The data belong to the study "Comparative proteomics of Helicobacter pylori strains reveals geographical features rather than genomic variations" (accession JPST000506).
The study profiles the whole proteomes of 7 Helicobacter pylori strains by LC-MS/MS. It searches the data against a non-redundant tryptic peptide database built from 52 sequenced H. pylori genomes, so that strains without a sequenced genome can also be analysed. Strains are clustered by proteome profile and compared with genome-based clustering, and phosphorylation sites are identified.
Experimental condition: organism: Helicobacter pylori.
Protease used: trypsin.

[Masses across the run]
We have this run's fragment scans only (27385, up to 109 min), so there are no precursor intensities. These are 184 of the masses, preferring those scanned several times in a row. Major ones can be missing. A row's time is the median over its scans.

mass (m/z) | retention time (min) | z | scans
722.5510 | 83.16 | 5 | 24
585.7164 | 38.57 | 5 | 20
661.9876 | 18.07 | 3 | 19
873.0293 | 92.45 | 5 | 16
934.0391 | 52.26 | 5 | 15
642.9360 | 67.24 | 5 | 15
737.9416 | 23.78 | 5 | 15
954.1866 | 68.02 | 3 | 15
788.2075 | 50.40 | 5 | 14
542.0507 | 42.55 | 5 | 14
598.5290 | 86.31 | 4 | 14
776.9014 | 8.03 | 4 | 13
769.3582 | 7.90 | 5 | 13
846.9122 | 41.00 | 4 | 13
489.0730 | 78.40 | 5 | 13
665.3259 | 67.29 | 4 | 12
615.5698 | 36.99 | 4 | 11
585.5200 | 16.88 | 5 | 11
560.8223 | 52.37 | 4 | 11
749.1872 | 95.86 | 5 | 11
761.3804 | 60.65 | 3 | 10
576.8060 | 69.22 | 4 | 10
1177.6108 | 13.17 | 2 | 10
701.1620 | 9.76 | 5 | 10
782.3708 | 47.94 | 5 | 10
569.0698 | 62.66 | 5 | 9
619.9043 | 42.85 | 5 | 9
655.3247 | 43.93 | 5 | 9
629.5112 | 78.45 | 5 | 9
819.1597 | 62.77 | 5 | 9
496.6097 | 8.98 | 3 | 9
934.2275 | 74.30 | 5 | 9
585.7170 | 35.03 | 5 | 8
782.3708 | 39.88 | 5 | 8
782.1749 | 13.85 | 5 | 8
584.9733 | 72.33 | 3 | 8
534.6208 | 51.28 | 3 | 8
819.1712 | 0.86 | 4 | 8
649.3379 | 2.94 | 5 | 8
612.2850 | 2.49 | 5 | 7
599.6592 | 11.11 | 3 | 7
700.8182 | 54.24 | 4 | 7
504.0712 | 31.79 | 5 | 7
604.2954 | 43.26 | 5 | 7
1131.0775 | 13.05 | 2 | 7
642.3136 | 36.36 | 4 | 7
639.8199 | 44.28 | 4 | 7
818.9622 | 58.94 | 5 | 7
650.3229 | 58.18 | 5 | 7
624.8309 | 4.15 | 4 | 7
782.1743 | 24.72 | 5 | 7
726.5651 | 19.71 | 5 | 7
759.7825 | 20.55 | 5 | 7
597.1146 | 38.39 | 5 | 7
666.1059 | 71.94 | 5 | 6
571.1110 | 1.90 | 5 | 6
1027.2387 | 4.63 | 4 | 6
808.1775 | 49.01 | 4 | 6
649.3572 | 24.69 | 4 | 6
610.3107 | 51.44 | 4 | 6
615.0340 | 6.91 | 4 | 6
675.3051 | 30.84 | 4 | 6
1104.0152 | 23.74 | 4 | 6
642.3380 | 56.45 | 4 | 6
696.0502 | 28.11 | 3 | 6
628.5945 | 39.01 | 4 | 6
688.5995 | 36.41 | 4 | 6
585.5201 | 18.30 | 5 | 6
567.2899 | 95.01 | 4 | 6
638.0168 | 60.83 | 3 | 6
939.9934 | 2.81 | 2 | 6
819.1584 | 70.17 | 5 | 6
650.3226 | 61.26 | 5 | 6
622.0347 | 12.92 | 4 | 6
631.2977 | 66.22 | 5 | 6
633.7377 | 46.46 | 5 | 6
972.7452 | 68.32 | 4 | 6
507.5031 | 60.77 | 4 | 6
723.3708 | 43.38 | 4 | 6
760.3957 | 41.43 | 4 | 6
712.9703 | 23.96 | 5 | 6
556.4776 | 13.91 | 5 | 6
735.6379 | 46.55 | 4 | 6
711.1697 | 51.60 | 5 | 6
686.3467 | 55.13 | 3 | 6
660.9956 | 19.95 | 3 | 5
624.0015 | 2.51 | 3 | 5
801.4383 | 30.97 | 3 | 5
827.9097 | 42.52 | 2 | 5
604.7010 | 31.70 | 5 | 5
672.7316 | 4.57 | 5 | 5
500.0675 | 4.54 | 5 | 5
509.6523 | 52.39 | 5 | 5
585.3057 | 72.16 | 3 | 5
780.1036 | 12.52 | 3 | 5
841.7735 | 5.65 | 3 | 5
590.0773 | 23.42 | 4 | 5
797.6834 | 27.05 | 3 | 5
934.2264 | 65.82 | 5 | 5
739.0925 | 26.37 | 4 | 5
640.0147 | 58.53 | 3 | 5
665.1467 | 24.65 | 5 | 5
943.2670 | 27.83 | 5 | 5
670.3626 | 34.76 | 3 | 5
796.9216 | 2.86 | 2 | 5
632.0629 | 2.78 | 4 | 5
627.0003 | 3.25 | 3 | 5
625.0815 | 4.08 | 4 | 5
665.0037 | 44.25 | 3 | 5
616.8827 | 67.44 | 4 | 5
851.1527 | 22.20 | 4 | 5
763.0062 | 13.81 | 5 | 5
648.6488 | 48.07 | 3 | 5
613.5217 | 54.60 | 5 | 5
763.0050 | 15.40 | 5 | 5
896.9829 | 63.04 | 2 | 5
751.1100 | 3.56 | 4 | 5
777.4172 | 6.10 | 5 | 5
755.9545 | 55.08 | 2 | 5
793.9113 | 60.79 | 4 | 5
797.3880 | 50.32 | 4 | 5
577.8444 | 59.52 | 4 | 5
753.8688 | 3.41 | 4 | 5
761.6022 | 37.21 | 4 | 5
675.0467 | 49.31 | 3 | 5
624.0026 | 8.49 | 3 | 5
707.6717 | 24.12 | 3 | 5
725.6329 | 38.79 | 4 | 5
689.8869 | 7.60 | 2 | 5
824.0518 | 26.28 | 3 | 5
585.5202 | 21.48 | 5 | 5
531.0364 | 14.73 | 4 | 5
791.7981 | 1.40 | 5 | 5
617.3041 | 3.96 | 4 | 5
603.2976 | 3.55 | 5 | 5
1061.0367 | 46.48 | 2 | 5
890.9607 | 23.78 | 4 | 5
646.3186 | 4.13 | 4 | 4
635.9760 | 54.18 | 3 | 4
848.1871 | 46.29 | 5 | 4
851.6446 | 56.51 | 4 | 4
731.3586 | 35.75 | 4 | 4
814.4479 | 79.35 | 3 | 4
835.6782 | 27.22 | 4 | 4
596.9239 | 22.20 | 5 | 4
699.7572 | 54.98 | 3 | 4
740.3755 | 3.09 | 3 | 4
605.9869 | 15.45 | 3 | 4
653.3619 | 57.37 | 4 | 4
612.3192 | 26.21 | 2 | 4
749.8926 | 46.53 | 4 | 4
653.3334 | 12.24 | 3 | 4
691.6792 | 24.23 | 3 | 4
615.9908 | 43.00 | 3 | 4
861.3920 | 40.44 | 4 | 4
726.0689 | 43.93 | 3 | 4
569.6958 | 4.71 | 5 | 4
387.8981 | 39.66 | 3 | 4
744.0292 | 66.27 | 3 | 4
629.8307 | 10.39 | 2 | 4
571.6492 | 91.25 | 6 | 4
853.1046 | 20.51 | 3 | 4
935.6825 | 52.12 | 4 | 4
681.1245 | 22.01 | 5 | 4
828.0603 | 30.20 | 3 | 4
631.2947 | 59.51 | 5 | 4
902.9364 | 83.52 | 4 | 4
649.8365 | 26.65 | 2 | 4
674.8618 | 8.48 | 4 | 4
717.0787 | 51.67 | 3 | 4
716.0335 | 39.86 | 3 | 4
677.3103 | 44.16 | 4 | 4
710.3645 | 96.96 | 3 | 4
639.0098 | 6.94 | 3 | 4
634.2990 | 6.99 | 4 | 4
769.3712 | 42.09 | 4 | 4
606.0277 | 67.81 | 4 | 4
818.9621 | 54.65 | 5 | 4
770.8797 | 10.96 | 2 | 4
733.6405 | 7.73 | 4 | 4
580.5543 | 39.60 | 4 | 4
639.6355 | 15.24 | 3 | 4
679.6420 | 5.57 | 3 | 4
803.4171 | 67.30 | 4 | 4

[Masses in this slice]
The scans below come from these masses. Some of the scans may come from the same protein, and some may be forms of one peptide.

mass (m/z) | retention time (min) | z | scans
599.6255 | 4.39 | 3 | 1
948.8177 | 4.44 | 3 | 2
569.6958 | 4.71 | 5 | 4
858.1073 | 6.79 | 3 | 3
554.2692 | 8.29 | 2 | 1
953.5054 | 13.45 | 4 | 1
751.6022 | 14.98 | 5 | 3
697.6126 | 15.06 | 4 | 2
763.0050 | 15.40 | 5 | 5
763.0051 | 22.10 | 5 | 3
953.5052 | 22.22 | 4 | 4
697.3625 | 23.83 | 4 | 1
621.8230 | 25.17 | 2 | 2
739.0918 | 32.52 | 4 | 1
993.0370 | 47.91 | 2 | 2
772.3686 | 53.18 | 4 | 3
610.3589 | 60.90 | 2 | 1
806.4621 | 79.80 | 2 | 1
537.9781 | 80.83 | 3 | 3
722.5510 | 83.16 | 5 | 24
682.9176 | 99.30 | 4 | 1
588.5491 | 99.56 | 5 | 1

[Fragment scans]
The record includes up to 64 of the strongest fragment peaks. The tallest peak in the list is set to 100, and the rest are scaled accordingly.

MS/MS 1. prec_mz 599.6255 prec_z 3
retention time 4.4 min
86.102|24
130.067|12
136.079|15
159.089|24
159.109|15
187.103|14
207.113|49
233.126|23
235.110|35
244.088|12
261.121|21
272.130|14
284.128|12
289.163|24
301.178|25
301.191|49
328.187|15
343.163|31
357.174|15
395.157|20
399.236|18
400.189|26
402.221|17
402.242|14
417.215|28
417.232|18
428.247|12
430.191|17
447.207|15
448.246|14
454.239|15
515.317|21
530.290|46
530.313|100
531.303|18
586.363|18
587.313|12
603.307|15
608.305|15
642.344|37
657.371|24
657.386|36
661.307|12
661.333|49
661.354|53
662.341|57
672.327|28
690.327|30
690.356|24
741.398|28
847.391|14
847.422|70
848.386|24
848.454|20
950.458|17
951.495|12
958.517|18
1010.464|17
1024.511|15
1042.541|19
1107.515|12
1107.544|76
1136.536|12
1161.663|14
Potential peptides:
- SFLQDVPYWMLQNR, probability 99%
Fragment annotation:
- 289.16: y2
- 417.22: y3
- 530.31: y4
- 661.35: y5
- 847.42: y6
- 1107.54: y8
- 661.33: y10++
- 235.11: b2
- 690.36: b6
- 950.46: b8
- 1136.54: b9
- 272.13: y2-NH3
- 400.19: y3-NH3
- 672.33: b6-H2O
- 207.11: a2
- 343.16: int. QDV
- 447.21: int. PYW
- 136.08: immonium Y
- 159.09: immonium W

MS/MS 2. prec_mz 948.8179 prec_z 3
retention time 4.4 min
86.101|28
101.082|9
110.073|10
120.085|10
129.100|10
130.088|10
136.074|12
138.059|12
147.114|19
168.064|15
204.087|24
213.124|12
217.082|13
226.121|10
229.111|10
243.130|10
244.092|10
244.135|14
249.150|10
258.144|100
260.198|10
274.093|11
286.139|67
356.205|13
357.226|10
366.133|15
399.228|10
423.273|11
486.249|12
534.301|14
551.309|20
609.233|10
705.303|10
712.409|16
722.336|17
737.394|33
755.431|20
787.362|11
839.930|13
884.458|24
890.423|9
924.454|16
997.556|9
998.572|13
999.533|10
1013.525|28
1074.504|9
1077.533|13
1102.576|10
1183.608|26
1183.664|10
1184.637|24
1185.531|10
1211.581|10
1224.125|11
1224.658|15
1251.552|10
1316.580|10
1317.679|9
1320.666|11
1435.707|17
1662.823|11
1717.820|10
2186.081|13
Potential peptides:
- (+57.02)-DILDKIELIGNENHGLYLADQYIK, probability 35%
Fragment annotation:
- 147.11: y1
- 260.20: y2
- 551.31: y4
- 737.39: y6
- 1013.53: y8
- 924.45: y16++
- 286.14: b2
- 399.23: b3
- 755.43: b6
- 884.46: b7
- 997.56: b8
- 130.09: y1-NH3
- 534.30: y4-NH3
- 1717.82: y15-NH3
- 2186.08: y19-NH3
- 258.14: a2
- 244.09: int. NE
- 110.07: immonium H
- 136.07: immonium Y

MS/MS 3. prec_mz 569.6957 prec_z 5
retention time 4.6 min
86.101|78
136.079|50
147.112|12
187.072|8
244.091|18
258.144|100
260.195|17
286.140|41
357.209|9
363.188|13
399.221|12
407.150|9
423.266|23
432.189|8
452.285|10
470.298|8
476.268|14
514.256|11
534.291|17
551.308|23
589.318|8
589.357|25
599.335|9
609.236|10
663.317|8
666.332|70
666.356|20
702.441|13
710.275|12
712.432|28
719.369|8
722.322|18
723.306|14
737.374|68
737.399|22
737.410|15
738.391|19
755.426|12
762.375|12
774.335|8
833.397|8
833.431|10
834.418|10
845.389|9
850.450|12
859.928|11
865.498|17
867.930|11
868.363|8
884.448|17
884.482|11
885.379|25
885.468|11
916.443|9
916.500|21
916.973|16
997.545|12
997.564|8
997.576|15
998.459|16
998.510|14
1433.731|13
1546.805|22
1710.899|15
Potential peptides:
- (+57.02)-DILDKIELIGNENHGLYLADQYIK, probability 75%
Fragment annotation:
- 147.11: y1
- 260.20: y2
- 423.27: y3
- 666.36: y5
- 737.37: y6
- 867.93: y15++
- 286.14: b2
- 399.22: b3
- 514.26: b4
- 755.43: b6
- 884.48: b7
- 997.56: b8
- 859.93: b15++
- 534.29: y4-NH3
- 719.37: y6-H2O
- 833.43: y7-NH3
- 737.41: b6-H2O
- 738.39: b6-NH3
- 258.14: a2
- 470.30: int. ILDK
- 136.08: immonium Y

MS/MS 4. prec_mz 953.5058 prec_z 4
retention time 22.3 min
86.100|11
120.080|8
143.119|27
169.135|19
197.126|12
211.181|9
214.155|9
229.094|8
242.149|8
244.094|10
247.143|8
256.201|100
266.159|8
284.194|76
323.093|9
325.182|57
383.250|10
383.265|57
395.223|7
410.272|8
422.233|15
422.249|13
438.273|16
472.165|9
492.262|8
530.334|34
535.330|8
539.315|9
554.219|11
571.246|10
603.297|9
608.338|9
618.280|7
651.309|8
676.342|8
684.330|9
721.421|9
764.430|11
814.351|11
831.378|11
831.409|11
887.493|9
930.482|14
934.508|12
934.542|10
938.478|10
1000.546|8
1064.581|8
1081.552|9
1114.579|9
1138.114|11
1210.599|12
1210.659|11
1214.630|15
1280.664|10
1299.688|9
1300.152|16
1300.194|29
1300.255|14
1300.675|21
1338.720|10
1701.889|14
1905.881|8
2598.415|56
Potential peptides:
- (+57.02)-LIVFLNENNVPVQLTSISAPEHKFEGLTQIFQK, probability 40%
Fragment annotation:
- 422.23: y3
- 535.33: y4
- 764.43: y6
- 934.54: y8
- 1210.66: y10
- 1338.72: y11
- 1701.89: y14
- 930.48: y16++
- 2598.42: y23
- 1299.69: y23++
- 284.19: b2
- 383.27: b3
- 530.33: b4
- 1000.55: b8
- 1114.58: b9
- 143.12: a1
- 256.20: a2
- 214.16: int. QL-CO
- 229.09: int. NN
- 242.15: int. QL
- 244.09: int. NE
- 247.14: int. VF
- 266.16: int. HK
- 438.27: int. PVQL
- 539.32: int. PVQLT
- 120.08: immonium F

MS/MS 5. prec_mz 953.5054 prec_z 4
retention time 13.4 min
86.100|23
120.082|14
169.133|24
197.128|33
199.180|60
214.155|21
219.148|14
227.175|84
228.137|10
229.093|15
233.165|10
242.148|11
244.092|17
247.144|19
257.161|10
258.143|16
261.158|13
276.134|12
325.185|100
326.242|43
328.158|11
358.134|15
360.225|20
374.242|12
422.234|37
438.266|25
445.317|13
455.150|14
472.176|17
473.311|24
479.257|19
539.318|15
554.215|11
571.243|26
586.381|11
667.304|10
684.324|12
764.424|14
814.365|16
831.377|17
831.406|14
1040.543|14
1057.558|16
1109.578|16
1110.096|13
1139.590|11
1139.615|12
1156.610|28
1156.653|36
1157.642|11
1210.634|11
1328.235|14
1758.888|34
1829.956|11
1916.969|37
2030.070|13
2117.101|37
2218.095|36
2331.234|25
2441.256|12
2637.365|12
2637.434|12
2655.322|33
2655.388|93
Potential peptides:
- LIVFLNENNVPVQLTSISAPEH(+57.02)KFEGLTQIFQK, probability 25%
- LIVFLNENNVPVQLTSISAPEHK(+57.02)FEGLTQIFQK, probability 10%
- LIVFLNENNVPVQLTSISAPE(+57.02)HKFEGLTQIFQK, probability 5%
Fragment annotation under the best match:
- 422.23: y3
- 764.42: y6
- 1210.63: y10
- 1758.89: y14
- 1829.96: y15
- 1916.97: y16
- 2030.07: y17
- 2117.10: y18
- 1109.58: y19++
- 2331.23: y20
- 2655.39: y23
- 1328.24: y23++
- 227.18: b2
- 326.24: b3
- 473.31: b4
- 1057.56: b9
- 1156.65: b10
- 257.16: y2-H2O
- 258.14: y2-NH3
- 2441.26: y21-H2O
- 2637.43: y23-H2O
- 1040.54: b9-NH3
- 1139.62: b10-NH3
- 199.18: a2
- 445.32: a4
- 169.13: int. VP-CO
- 197.13: int. VP
- 214.16: int. QL-CO
- 219.15: int. VF-CO
- 229.09: int. NN
- 233.17: int. FL-CO
- 242.15: int. QL
- 244.09: int. NE
- 247.14: int. VF
- 261.16: int. FL
- 276.13: int. FQ
- 325.19: int. PVQ
- 328.16: int. NNV
- 358.13: int. NEN
- 360.23: int. IVF
- 472.18: int. NENN
- 539.32: int. PVQLT
- 120.08: immonium F

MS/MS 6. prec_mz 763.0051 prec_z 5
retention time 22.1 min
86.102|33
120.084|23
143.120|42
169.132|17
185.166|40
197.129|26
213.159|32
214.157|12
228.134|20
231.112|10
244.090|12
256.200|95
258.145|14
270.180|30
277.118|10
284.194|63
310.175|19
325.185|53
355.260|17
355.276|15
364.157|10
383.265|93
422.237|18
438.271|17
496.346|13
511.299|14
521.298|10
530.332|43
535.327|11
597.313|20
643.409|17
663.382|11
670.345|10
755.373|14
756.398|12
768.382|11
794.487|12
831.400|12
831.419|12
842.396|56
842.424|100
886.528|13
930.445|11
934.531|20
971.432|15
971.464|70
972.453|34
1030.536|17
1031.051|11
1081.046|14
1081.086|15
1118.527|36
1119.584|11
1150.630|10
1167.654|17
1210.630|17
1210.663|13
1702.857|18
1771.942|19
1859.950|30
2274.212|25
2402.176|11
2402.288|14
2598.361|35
Potential peptides:
- (+57.02)-LIVFLNENNVPVQLTSISAPEHKFEGLTQIFQK, probability 40%
Fragment annotation:
- 422.24: y3
- 535.33: y4
- 663.38: y5
- 934.53: y8
- 1210.66: y10
- 1859.95: y16
- 1030.54: y18++
- 1081.09: y19++
- 2274.21: y20
- 2402.29: y21
- 2598.36: y23
- 284.19: b2
- 383.27: b3
- 530.33: b4
- 643.41: b5
- 258.15: y2-NH3
- 597.31: y10-NH3++
- 143.12: a1
- 256.20: a2
- 355.28: a3
- 169.13: int. VP-CO
- 185.17: int. IV-CO
- 197.13: int. VP
- 213.16: int. IV
- 228.13: int. LN
- 244.09: int. NE
- 277.12: int. FE
- 325.19: int. PVQ
- 438.27: int. PVQL
- 120.08: immonium F

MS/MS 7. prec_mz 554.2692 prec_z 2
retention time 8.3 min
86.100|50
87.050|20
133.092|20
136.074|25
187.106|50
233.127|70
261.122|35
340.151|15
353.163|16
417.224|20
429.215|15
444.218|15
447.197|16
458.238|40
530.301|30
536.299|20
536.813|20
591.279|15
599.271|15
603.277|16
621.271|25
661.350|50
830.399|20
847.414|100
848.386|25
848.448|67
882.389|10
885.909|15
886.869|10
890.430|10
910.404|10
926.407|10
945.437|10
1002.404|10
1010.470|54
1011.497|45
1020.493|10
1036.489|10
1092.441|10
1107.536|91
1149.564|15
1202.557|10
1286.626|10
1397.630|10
Compared with scan 1, the neutral mass is about 689.33 Da lighter. The peaks in common include scan 1's y3, y4, y5 and y6. Moved by the same mass: scan 1's b8 to 261.12 (b2 here), b9 to 447.20 (b3 here).
Potential peptides:
- PYWMLQNR, probability 99%
Fragment annotation:
- 417.22: y3
- 530.30: y4
- 661.35: y5
- 847.41: y6
- 1010.47: y7
- 261.12: b2
- 447.20: b3
- 830.40: y6-NH3
- 233.13: a2
- 1107.54: p
- 136.07: immonium Y

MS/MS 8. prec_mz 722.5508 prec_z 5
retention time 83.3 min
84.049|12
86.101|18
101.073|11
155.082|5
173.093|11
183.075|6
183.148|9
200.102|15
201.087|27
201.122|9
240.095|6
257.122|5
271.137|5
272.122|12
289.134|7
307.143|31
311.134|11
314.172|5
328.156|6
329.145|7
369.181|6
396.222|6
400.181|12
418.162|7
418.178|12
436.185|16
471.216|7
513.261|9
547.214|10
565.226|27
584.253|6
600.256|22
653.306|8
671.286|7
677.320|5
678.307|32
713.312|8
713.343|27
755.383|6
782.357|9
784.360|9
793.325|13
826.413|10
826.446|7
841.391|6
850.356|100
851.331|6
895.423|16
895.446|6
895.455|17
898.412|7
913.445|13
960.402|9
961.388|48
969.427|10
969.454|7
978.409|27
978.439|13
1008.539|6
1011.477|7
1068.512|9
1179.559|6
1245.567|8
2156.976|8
Potential peptides:
- AEAQAEILSLAQQVANNFHSIQGPIQGDLEEC(+57.02)K, probability 75%
Fragment annotation:
- 307.14: y2
- 436.19: y3
- 565.23: y4
- 678.31: y5
- 793.33: y6
- 850.36: y7
- 978.41: y8
- 1245.57: y11
- 2156.98: y19
- 201.09: b2
- 272.12: b3
- 400.18: b4
- 471.22: b5
- 600.26: b6
- 713.34: b7
- 826.41: b8
- 913.45: b9
- 418.18: y3-H2O
- 547.21: y4-H2O
- 960.40: y8-H2O
- 961.39: y8-NH3
- 183.08: b2-H2O
- 895.46: b9-H2O
- 1008.54: b10-H2O
- 173.09: a2
- 155.08: int. GP
- 200.10: int. AQ
- 201.12: int. LS
- 257.12: int. QQ
- 271.14: int. AQA
- 311.13: int. EAQ-H2O
- 314.17: int. AEI
- 329.15: int. EAQ
- 396.22: int. IQGP

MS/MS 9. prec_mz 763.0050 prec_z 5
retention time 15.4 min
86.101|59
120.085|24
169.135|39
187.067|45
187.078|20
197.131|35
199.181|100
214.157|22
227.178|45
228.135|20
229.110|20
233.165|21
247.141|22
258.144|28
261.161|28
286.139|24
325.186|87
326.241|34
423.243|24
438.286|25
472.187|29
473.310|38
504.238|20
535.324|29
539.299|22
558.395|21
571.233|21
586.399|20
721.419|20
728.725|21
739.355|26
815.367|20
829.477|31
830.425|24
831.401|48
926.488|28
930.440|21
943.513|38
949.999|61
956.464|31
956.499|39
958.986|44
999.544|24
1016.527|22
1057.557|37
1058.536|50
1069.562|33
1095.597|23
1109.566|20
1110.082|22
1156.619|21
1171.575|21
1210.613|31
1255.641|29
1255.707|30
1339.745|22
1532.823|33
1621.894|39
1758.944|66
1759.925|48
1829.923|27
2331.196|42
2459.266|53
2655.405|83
Potential peptides:
- LIVFLNENNVPVQLTSISAPEH(+57.02)KFEGLTQIFQK, probability 40%
- LIVFLNENNVPVQLTSISAPEHK(+57.02)FEGLTQIFQK, probability 15%
- LIVFLNENNVPVQLTSISAPEHKFE(+57.02)GLTQIFQK, probability 10%
Fragment annotation under the best match:
- 535.32: y4
- 1210.61: y10
- 1532.82: y12
- 1758.94: y14
- 1829.92: y15
- 958.99: y16++
- 1109.57: y19++
- 2331.20: y20
- 2459.27: y21
- 2655.41: y23
- 227.18: b2
- 326.24: b3
- 473.31: b4
- 586.40: b5
- 829.48: b7
- 943.51: b8
- 1057.56: b9
- 1156.62: b10
- 1016.53: b27+++
- 258.14: y2-NH3
- 950.00: y16-H2O++
- 926.49: b8-NH3
- 1759.93: b31-H2O++
- 199.18: a2
- 558.40: a5
- 247.14: int. VF
- 325.19: int. PVQ
- 504.24: int. FLNE

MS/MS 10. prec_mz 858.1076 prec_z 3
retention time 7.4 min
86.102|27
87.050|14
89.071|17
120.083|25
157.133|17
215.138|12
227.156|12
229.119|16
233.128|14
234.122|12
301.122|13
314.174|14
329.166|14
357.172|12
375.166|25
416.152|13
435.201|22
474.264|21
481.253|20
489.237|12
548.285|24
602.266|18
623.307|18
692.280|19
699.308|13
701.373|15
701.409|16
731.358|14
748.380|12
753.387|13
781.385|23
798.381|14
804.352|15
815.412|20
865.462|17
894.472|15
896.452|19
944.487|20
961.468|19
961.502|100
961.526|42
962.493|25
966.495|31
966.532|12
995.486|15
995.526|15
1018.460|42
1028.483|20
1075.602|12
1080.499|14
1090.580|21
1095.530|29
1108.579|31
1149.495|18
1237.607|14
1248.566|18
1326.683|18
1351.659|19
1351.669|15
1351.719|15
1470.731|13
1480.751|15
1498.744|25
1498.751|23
Potential peptides:
- ASLDLSGHLTIENFLPYNLNNVK, probability 90%
Fragment annotation:
- 474.26: y4
- 961.50: y8
- 481.25: y8++
- 781.39: b8
- 894.47: b9
- 995.53: b10
- 1108.58: b11
- 1351.67: b13
- 1498.75: b14
- 229.12: y4-NH3++
- 944.49: y8-NH3
- 1090.58: b11-H2O
- 1480.75: b14-H2O
- 753.39: a8
- 357.17: int. IEN
- 375.17: int. PYN
- 120.08: immonium F

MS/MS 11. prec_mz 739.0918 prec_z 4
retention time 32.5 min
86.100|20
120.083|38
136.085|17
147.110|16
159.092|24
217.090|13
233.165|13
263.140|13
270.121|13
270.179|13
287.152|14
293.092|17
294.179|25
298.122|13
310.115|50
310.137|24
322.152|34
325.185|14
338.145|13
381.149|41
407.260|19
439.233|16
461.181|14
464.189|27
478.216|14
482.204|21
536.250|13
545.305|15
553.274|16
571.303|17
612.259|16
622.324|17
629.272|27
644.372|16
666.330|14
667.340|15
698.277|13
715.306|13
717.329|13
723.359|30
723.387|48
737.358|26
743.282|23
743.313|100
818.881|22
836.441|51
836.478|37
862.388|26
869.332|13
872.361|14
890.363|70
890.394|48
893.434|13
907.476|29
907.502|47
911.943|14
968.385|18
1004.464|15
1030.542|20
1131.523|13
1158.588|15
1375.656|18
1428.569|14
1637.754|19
Potential peptides:
- (+57.02)-DHATFNFLQWYVSEQHEEEVLFK, probability 45%
- DH(+57.02)ATFNFLQWYVSEQHEEEVLFK, probability 25%
Fragment annotation under the best match:
- 147.11: y1
- 294.18: y2
- 407.26: y3
- 1158.59: y9
- 737.36: y12++
- 818.88: y13++
- 911.94: y14++
- 310.12: b2
- 381.15: b3
- 482.20: b4
- 629.27: b5
- 743.31: b6
- 890.39: b7
- 1131.52: b9
- 464.19: b4-H2O
- 872.36: b7-H2O
- 862.39: a7
- 536.25: int. WYVS
- 120.08: immonium F
- 159.09: immonium W

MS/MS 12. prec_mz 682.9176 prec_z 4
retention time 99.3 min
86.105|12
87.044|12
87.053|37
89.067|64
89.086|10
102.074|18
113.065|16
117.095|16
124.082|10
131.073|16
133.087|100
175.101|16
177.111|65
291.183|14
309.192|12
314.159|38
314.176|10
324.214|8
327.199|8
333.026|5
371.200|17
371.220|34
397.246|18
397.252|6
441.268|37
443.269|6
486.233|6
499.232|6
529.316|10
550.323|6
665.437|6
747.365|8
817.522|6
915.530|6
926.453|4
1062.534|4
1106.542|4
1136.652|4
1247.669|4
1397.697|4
Potential peptides: unassigned

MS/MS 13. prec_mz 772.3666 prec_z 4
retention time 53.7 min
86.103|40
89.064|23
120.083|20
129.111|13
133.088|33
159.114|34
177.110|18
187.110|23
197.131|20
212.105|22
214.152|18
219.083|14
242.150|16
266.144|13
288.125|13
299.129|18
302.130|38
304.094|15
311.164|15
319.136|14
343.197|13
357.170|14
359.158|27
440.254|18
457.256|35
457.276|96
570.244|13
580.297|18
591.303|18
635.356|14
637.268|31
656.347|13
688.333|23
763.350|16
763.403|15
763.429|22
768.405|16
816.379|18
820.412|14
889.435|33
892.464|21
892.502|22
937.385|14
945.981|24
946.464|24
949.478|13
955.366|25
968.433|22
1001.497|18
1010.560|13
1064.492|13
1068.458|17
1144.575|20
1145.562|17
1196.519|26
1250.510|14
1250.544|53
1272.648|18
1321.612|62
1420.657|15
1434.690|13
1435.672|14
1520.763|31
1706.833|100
Potential peptides: no confident match

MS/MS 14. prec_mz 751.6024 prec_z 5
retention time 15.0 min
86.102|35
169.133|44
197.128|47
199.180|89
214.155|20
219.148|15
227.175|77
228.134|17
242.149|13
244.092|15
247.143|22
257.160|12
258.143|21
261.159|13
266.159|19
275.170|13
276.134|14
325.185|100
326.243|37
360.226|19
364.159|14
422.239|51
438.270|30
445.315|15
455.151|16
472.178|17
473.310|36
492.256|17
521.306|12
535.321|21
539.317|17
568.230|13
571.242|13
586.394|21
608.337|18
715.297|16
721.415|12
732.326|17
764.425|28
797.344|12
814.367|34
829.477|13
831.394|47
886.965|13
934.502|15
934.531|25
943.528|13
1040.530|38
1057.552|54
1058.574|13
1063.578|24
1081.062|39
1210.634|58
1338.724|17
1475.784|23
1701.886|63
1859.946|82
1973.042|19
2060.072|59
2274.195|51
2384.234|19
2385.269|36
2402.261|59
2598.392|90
Potential peptides:
- LIVFLNENNVPVQLTSISAPEHKFEGLTQIFQK, probability 99%
Fragment annotation:
- 275.17: y2
- 422.24: y3
- 535.32: y4
- 764.43: y6
- 934.53: y8
- 1063.58: y9
- 1210.63: y10
- 1338.72: y11
- 1475.78: y12
- 1701.89: y14
- 886.97: y15++
- 1859.95: y16
- 1973.04: y17
- 2060.07: y18
- 1081.06: y19++
- 2274.20: y20
- 2402.26: y21
- 2598.39: y23
- 227.18: b2
- 326.24: b3
- 473.31: b4
- 586.39: b5
- 829.48: b7
- 943.53: b8
- 1057.55: b9
- 257.16: y2-H2O
- 258.14: y2-NH3
- 2384.23: y21-H2O
- 1040.53: b9-NH3
- 199.18: a2
- 445.32: a4
- 169.13: int. VP-CO
- 197.13: int. VP
- 214.16: int. QL-CO
- 219.15: int. VF-CO
- 228.13: int. LN
- 242.15: int. QL
- 244.09: int. NE
- 247.14: int. VF
- 261.16: int. FL
- 266.16: int. HK
- 276.13: int. FQ
- 325.19: int. PVQ
- 360.23: int. IVF
- 364.16: int. PEH
- 438.27: int. PVQL
- 472.18: int. NENN
- 492.26: int. PEHK
- 539.32: int. PVQLT

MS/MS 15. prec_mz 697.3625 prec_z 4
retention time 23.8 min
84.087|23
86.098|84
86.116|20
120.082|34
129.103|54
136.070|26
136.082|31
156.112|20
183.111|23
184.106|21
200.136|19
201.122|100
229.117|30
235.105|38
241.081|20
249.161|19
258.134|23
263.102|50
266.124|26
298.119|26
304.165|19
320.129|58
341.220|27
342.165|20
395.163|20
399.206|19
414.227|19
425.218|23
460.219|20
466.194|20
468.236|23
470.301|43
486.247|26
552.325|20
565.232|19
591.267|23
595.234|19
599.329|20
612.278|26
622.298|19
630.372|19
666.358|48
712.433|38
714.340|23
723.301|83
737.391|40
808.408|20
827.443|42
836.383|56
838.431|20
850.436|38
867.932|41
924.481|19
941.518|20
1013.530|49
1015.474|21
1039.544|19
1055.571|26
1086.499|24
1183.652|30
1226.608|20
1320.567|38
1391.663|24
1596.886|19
Potential peptides: no peptide assigned

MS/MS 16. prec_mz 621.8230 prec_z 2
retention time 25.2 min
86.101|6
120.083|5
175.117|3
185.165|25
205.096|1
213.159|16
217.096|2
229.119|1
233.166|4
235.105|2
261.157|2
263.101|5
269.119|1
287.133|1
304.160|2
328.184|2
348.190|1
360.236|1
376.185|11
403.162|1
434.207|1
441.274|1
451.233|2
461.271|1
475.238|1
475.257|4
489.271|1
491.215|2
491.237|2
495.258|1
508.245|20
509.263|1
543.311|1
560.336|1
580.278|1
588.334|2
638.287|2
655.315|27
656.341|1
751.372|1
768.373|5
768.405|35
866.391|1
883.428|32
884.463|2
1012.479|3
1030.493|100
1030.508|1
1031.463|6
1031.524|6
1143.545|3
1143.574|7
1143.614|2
Potential peptides:
- VLFDLFGFER, probability 99%
Fragment annotation:
- 175.12: y1
- 304.16: y2
- 451.23: y3
- 508.25: y4
- 655.32: y5
- 768.41: y6
- 883.43: y7
- 1030.49: y8
- 1143.57: y9
- 213.16: b2
- 475.26: b4
- 588.33: b5
- 287.13: y2-NH3
- 434.21: y3-NH3
- 491.22: y4-NH3
- 638.29: y5-NH3
- 751.37: y6-NH3
- 376.19: y6-NH3++
- 866.39: y7-NH3
- 1012.48: y8-H2O
- 185.17: a2
- 205.10: int. FG
- 235.11: int. FD-CO
- 261.16: int. LF
- 263.10: int. FD
- 489.27: int. LFDL
- 120.08: immonium F

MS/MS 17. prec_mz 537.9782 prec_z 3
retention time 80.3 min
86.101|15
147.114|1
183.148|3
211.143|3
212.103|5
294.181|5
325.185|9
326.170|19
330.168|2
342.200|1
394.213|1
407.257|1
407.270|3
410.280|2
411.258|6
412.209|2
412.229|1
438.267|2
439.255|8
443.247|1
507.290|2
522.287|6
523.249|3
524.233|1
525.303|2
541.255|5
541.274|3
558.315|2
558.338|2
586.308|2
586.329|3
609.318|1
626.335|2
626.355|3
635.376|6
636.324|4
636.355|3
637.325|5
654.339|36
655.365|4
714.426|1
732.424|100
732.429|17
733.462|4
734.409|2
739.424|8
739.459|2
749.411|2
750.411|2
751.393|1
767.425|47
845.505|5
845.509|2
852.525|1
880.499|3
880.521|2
Potential peptides:
- IPNLSEILPLDIFK, probability 99%
Fragment annotation:
- 147.11: y1
- 294.18: y2
- 407.27: y3
- 522.29: y4
- 635.38: y5
- 732.43: y6
- 845.51: y7
- 211.14: b2
- 325.19: b3
- 438.27: b4
- 525.30: b5
- 654.34: b6
- 767.43: b7
- 880.52: b8
- 714.43: y6-H2O
- 507.29: b5-H2O
- 636.32: b6-H2O
- 637.33: b6-NH3
- 749.41: b7-H2O
- 750.41: b7-NH3
- 183.15: a2
- 212.10: int. PN
- 326.17: int. PLD
- 330.17: int. LSE
- 342.20: int. LDI
- 439.26: int. LPLD
- 443.25: int. LSEI

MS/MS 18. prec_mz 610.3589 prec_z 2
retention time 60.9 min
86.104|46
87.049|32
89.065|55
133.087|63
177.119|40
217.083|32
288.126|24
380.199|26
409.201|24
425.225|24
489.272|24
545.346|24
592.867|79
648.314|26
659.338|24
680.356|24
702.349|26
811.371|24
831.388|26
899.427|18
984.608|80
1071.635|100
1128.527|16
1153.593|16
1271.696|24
Potential peptides: unassigned

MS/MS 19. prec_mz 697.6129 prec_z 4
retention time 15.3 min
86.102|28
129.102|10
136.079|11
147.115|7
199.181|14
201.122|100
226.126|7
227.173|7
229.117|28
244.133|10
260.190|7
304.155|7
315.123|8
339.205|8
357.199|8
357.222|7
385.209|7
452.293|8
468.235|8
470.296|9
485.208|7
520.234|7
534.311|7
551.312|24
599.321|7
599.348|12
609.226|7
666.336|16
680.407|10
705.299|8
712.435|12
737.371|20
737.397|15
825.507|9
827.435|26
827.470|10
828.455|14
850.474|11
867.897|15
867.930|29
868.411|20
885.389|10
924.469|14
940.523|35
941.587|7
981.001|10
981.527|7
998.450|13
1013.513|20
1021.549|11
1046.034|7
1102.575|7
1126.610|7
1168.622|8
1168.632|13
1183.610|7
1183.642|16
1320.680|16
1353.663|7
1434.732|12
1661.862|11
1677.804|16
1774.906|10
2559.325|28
Potential peptides:
- DILDKIELIGNENHGLYLADQYIK, probability 99%
Fragment annotation:
- 147.12: y1
- 260.19: y2
- 551.31: y4
- 666.34: y5
- 737.37: y6
- 850.47: y7
- 1013.51: y8
- 1126.61: y9
- 1183.64: y10
- 1320.68: y11
- 1434.73: y12
- 1677.80: y14
- 867.93: y15++
- 924.47: y16++
- 981.00: y17++
- 2559.33: y22
- 229.12: b2
- 827.44: b7
- 940.52: b8
- 1661.86: b15
- 1774.91: b16
- 129.10: y1-H2O
- 680.41: b6-H2O
- 201.12: a2
- 227.17: int. IL
- 470.30: int. ILDK
- 520.23: int. DQYI
- 136.08: immonium Y

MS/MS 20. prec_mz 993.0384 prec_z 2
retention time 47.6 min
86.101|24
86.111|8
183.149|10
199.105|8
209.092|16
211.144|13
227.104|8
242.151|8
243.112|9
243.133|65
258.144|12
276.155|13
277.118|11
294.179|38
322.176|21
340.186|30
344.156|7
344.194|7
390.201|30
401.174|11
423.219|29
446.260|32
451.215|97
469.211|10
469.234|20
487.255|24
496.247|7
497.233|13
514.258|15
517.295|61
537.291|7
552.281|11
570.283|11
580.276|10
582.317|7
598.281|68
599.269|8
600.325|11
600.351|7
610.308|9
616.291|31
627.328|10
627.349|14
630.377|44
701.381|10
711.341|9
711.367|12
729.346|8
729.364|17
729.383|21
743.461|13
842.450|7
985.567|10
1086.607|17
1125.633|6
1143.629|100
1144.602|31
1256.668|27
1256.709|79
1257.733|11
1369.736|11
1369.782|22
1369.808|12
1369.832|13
Potential peptides:
- EPLEFIIGTNQIIAGLEK, probability 99%
Fragment annotation:
- 276.16: y2
- 446.26: y4
- 517.30: y5
- 630.38: y6
- 743.46: y7
- 985.57: y9
- 1086.61: y10
- 1143.63: y11
- 1256.71: y12
- 1369.81: y13
- 227.10: b2
- 340.19: b3
- 469.23: b4
- 616.29: b5
- 729.38: b6
- 842.45: b7
- 258.14: y2-H2O
- 1125.63: y11-H2O
- 209.09: b2-H2O
- 322.18: b3-H2O
- 451.22: b4-H2O
- 598.28: b5-H2O
- 711.37: b6-H2O
- 199.11: a2
- 701.38: a6
- 183.15: int. PL-CO
- 211.14: int. PL
- 242.15: int. QI
- 243.13: int. LE
- 277.12: int. EF
- 344.16: int. TNQ
- 390.20: int. LEF
- 401.17: int. GTNQ
- 487.26: int. PLEF

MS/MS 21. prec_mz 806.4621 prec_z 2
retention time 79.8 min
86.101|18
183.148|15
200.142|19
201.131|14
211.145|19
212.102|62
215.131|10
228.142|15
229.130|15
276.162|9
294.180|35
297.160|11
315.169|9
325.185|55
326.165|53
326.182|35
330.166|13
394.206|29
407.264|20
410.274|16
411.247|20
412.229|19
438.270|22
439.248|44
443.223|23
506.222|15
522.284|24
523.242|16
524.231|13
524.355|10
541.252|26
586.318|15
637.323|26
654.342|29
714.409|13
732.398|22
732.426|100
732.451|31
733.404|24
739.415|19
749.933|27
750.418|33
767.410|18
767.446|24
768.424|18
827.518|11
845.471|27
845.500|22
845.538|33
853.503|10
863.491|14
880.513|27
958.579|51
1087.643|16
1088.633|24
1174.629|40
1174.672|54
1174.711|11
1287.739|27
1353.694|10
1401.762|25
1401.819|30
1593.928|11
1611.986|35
The same neutral mass as scan 17, at another charge. The peaks in common include that scan's b4, b6, b8, y2, y3, y4, y6 and y7.
Potential peptides:
- IPNLSEILPLDIFK, probability 99%
Fragment annotation:
- 294.18: y2
- 407.26: y3
- 522.28: y4
- 732.43: y6
- 845.50: y7
- 958.58: y8
- 1087.64: y9
- 1174.67: y10
- 1287.74: y11
- 1401.82: y12
- 749.93: y13++
- 211.15: b2
- 325.19: b3
- 438.27: b4
- 654.34: b6
- 880.51: b8
- 714.41: y6-H2O
- 827.52: y7-H2O
- 637.32: b6-NH3
- 750.42: b7-NH3
- 863.49: b8-NH3
- 183.15: a2
- 410.27: a4
- 212.10: int. PN
- 330.17: int. LSE
- 586.32: int. PLDIF

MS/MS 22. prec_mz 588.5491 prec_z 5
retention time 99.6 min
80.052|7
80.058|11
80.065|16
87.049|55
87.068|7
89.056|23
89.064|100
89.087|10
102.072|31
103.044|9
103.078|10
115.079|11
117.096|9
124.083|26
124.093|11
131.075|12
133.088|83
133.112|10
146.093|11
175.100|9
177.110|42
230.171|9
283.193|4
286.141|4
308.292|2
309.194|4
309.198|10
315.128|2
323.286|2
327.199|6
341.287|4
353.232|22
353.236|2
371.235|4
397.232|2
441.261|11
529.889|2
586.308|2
Potential peptides: unknown

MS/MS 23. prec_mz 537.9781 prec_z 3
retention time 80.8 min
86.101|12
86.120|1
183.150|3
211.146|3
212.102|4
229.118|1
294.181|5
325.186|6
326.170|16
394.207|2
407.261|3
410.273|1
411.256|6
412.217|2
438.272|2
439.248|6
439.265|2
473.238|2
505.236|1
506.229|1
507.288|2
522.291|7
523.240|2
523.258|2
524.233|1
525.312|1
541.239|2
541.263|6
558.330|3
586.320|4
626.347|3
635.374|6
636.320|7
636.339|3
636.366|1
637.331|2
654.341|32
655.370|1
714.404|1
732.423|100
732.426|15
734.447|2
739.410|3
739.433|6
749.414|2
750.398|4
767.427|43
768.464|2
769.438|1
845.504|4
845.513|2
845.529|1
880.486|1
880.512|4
The same precursor as scan 17. Shared peaks include scan 17's b7, b8, y2, y3, y4, y5, y6 and y7.
Potential peptides:
- IPNLSEILPLDIFK, probability 99%
Fragment annotation:
- 294.18: y2
- 407.26: y3
- 522.29: y4
- 635.37: y5
- 732.43: y6
- 845.51: y7
- 211.15: b2
- 325.19: b3
- 438.27: b4
- 654.34: b6
- 767.43: b7
- 880.51: b8
- 507.29: b5-H2O
- 636.34: b6-H2O
- 749.41: b7-H2O
- 750.40: b7-NH3
- 183.15: a2
- 410.27: a4
- 626.35: a6
- 739.43: a7
- 212.10: int. PN
- 229.12: int. LD
- 326.17: int. PLD
- 412.22: int. PNLS
- 541.26: int. PNLSE
- 586.32: int. PLDIF

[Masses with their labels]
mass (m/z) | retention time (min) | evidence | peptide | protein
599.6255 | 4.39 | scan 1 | SFLQDVPYWMLQNR | Tumor necrosis factor alpha-inducing protein (A0A7K1P0X1)
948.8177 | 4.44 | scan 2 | (+57.02)-DILDKIELIGNENHGLYLADQYIK (only a guess) | a variant or close relative of ftnA, if the peptide is right
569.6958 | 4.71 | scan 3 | (+57.02)-DILDKIELIGNENHGLYLADQYIK (uncertain) | a variant or close relative of ftnA, if the peptide is right
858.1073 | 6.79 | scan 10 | ASLDLSGHLTIENFLPYNLNNVK | Outer membrane protein (A0AAE7AR21)
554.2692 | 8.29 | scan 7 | PYWMLQNR | Tumor necrosis factor alpha-inducing protein (A0A7K1P0X1)
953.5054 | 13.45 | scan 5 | LIVFLNENNVPVQLTSISAPEH(+57.02)KFEGLTQIFQK (only a guess) | ftnA, if the peptide is right
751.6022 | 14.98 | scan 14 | LIVFLNENNVPVQLTSISAPEHKFEGLTQIFQK | ftnA
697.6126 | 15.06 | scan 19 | DILDKIELIGNENHGLYLADQYIK | a variant or close relative of ftnA
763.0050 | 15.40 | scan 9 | LIVFLNENNVPVQLTSISAPEH(+57.02)KFEGLTQIFQK (only a guess) | ftnA, if the peptide is right
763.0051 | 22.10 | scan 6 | (+57.02)-LIVFLNENNVPVQLTSISAPEHKFEGLTQIFQK (only a guess) | ftnA, if the peptide is right
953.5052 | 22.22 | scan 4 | (+57.02)-LIVFLNENNVPVQLTSISAPEHKFEGLTQIFQK (only a guess) | ftnA, if the peptide is right
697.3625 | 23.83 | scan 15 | unknown | -
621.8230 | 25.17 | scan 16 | VLFDLFGFER | a variant or close relative of thrC
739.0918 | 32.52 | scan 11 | (+57.02)-DHATFNFLQWYVSEQHEEEVLFK (only a guess) | ftnA, if the peptide is right
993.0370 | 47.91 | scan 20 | EPLEFIIGTNQIIAGLEK | slyD
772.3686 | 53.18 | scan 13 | unknown | -
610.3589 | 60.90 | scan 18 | unknown | -
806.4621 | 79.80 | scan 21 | IPNLSEILPLDIFK | pheT
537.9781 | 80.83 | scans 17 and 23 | IPNLSEILPLDIFK | pheT
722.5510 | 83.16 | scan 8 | AEAQAEILSLAQQVANNFHSIQGPIQGDLEEC(+57.02)K (uncertain) | -
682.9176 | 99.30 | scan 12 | unknown | -
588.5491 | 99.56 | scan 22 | unknown | -

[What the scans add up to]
- Scans 1 and 7: 2 peptides of Tumor necrosis factor alpha-inducing protein (F7218_05740, A0A7K1P0X1). These scans cover residues 35-48 of its 192 residues.
- Scans 14 and 19: 2 peptides of Bacterial non-heme ferritin (ftnA, P52093) or of its close relatives. Scans 2, 3, 4, 5, 6, 9 and 11 may belong here too.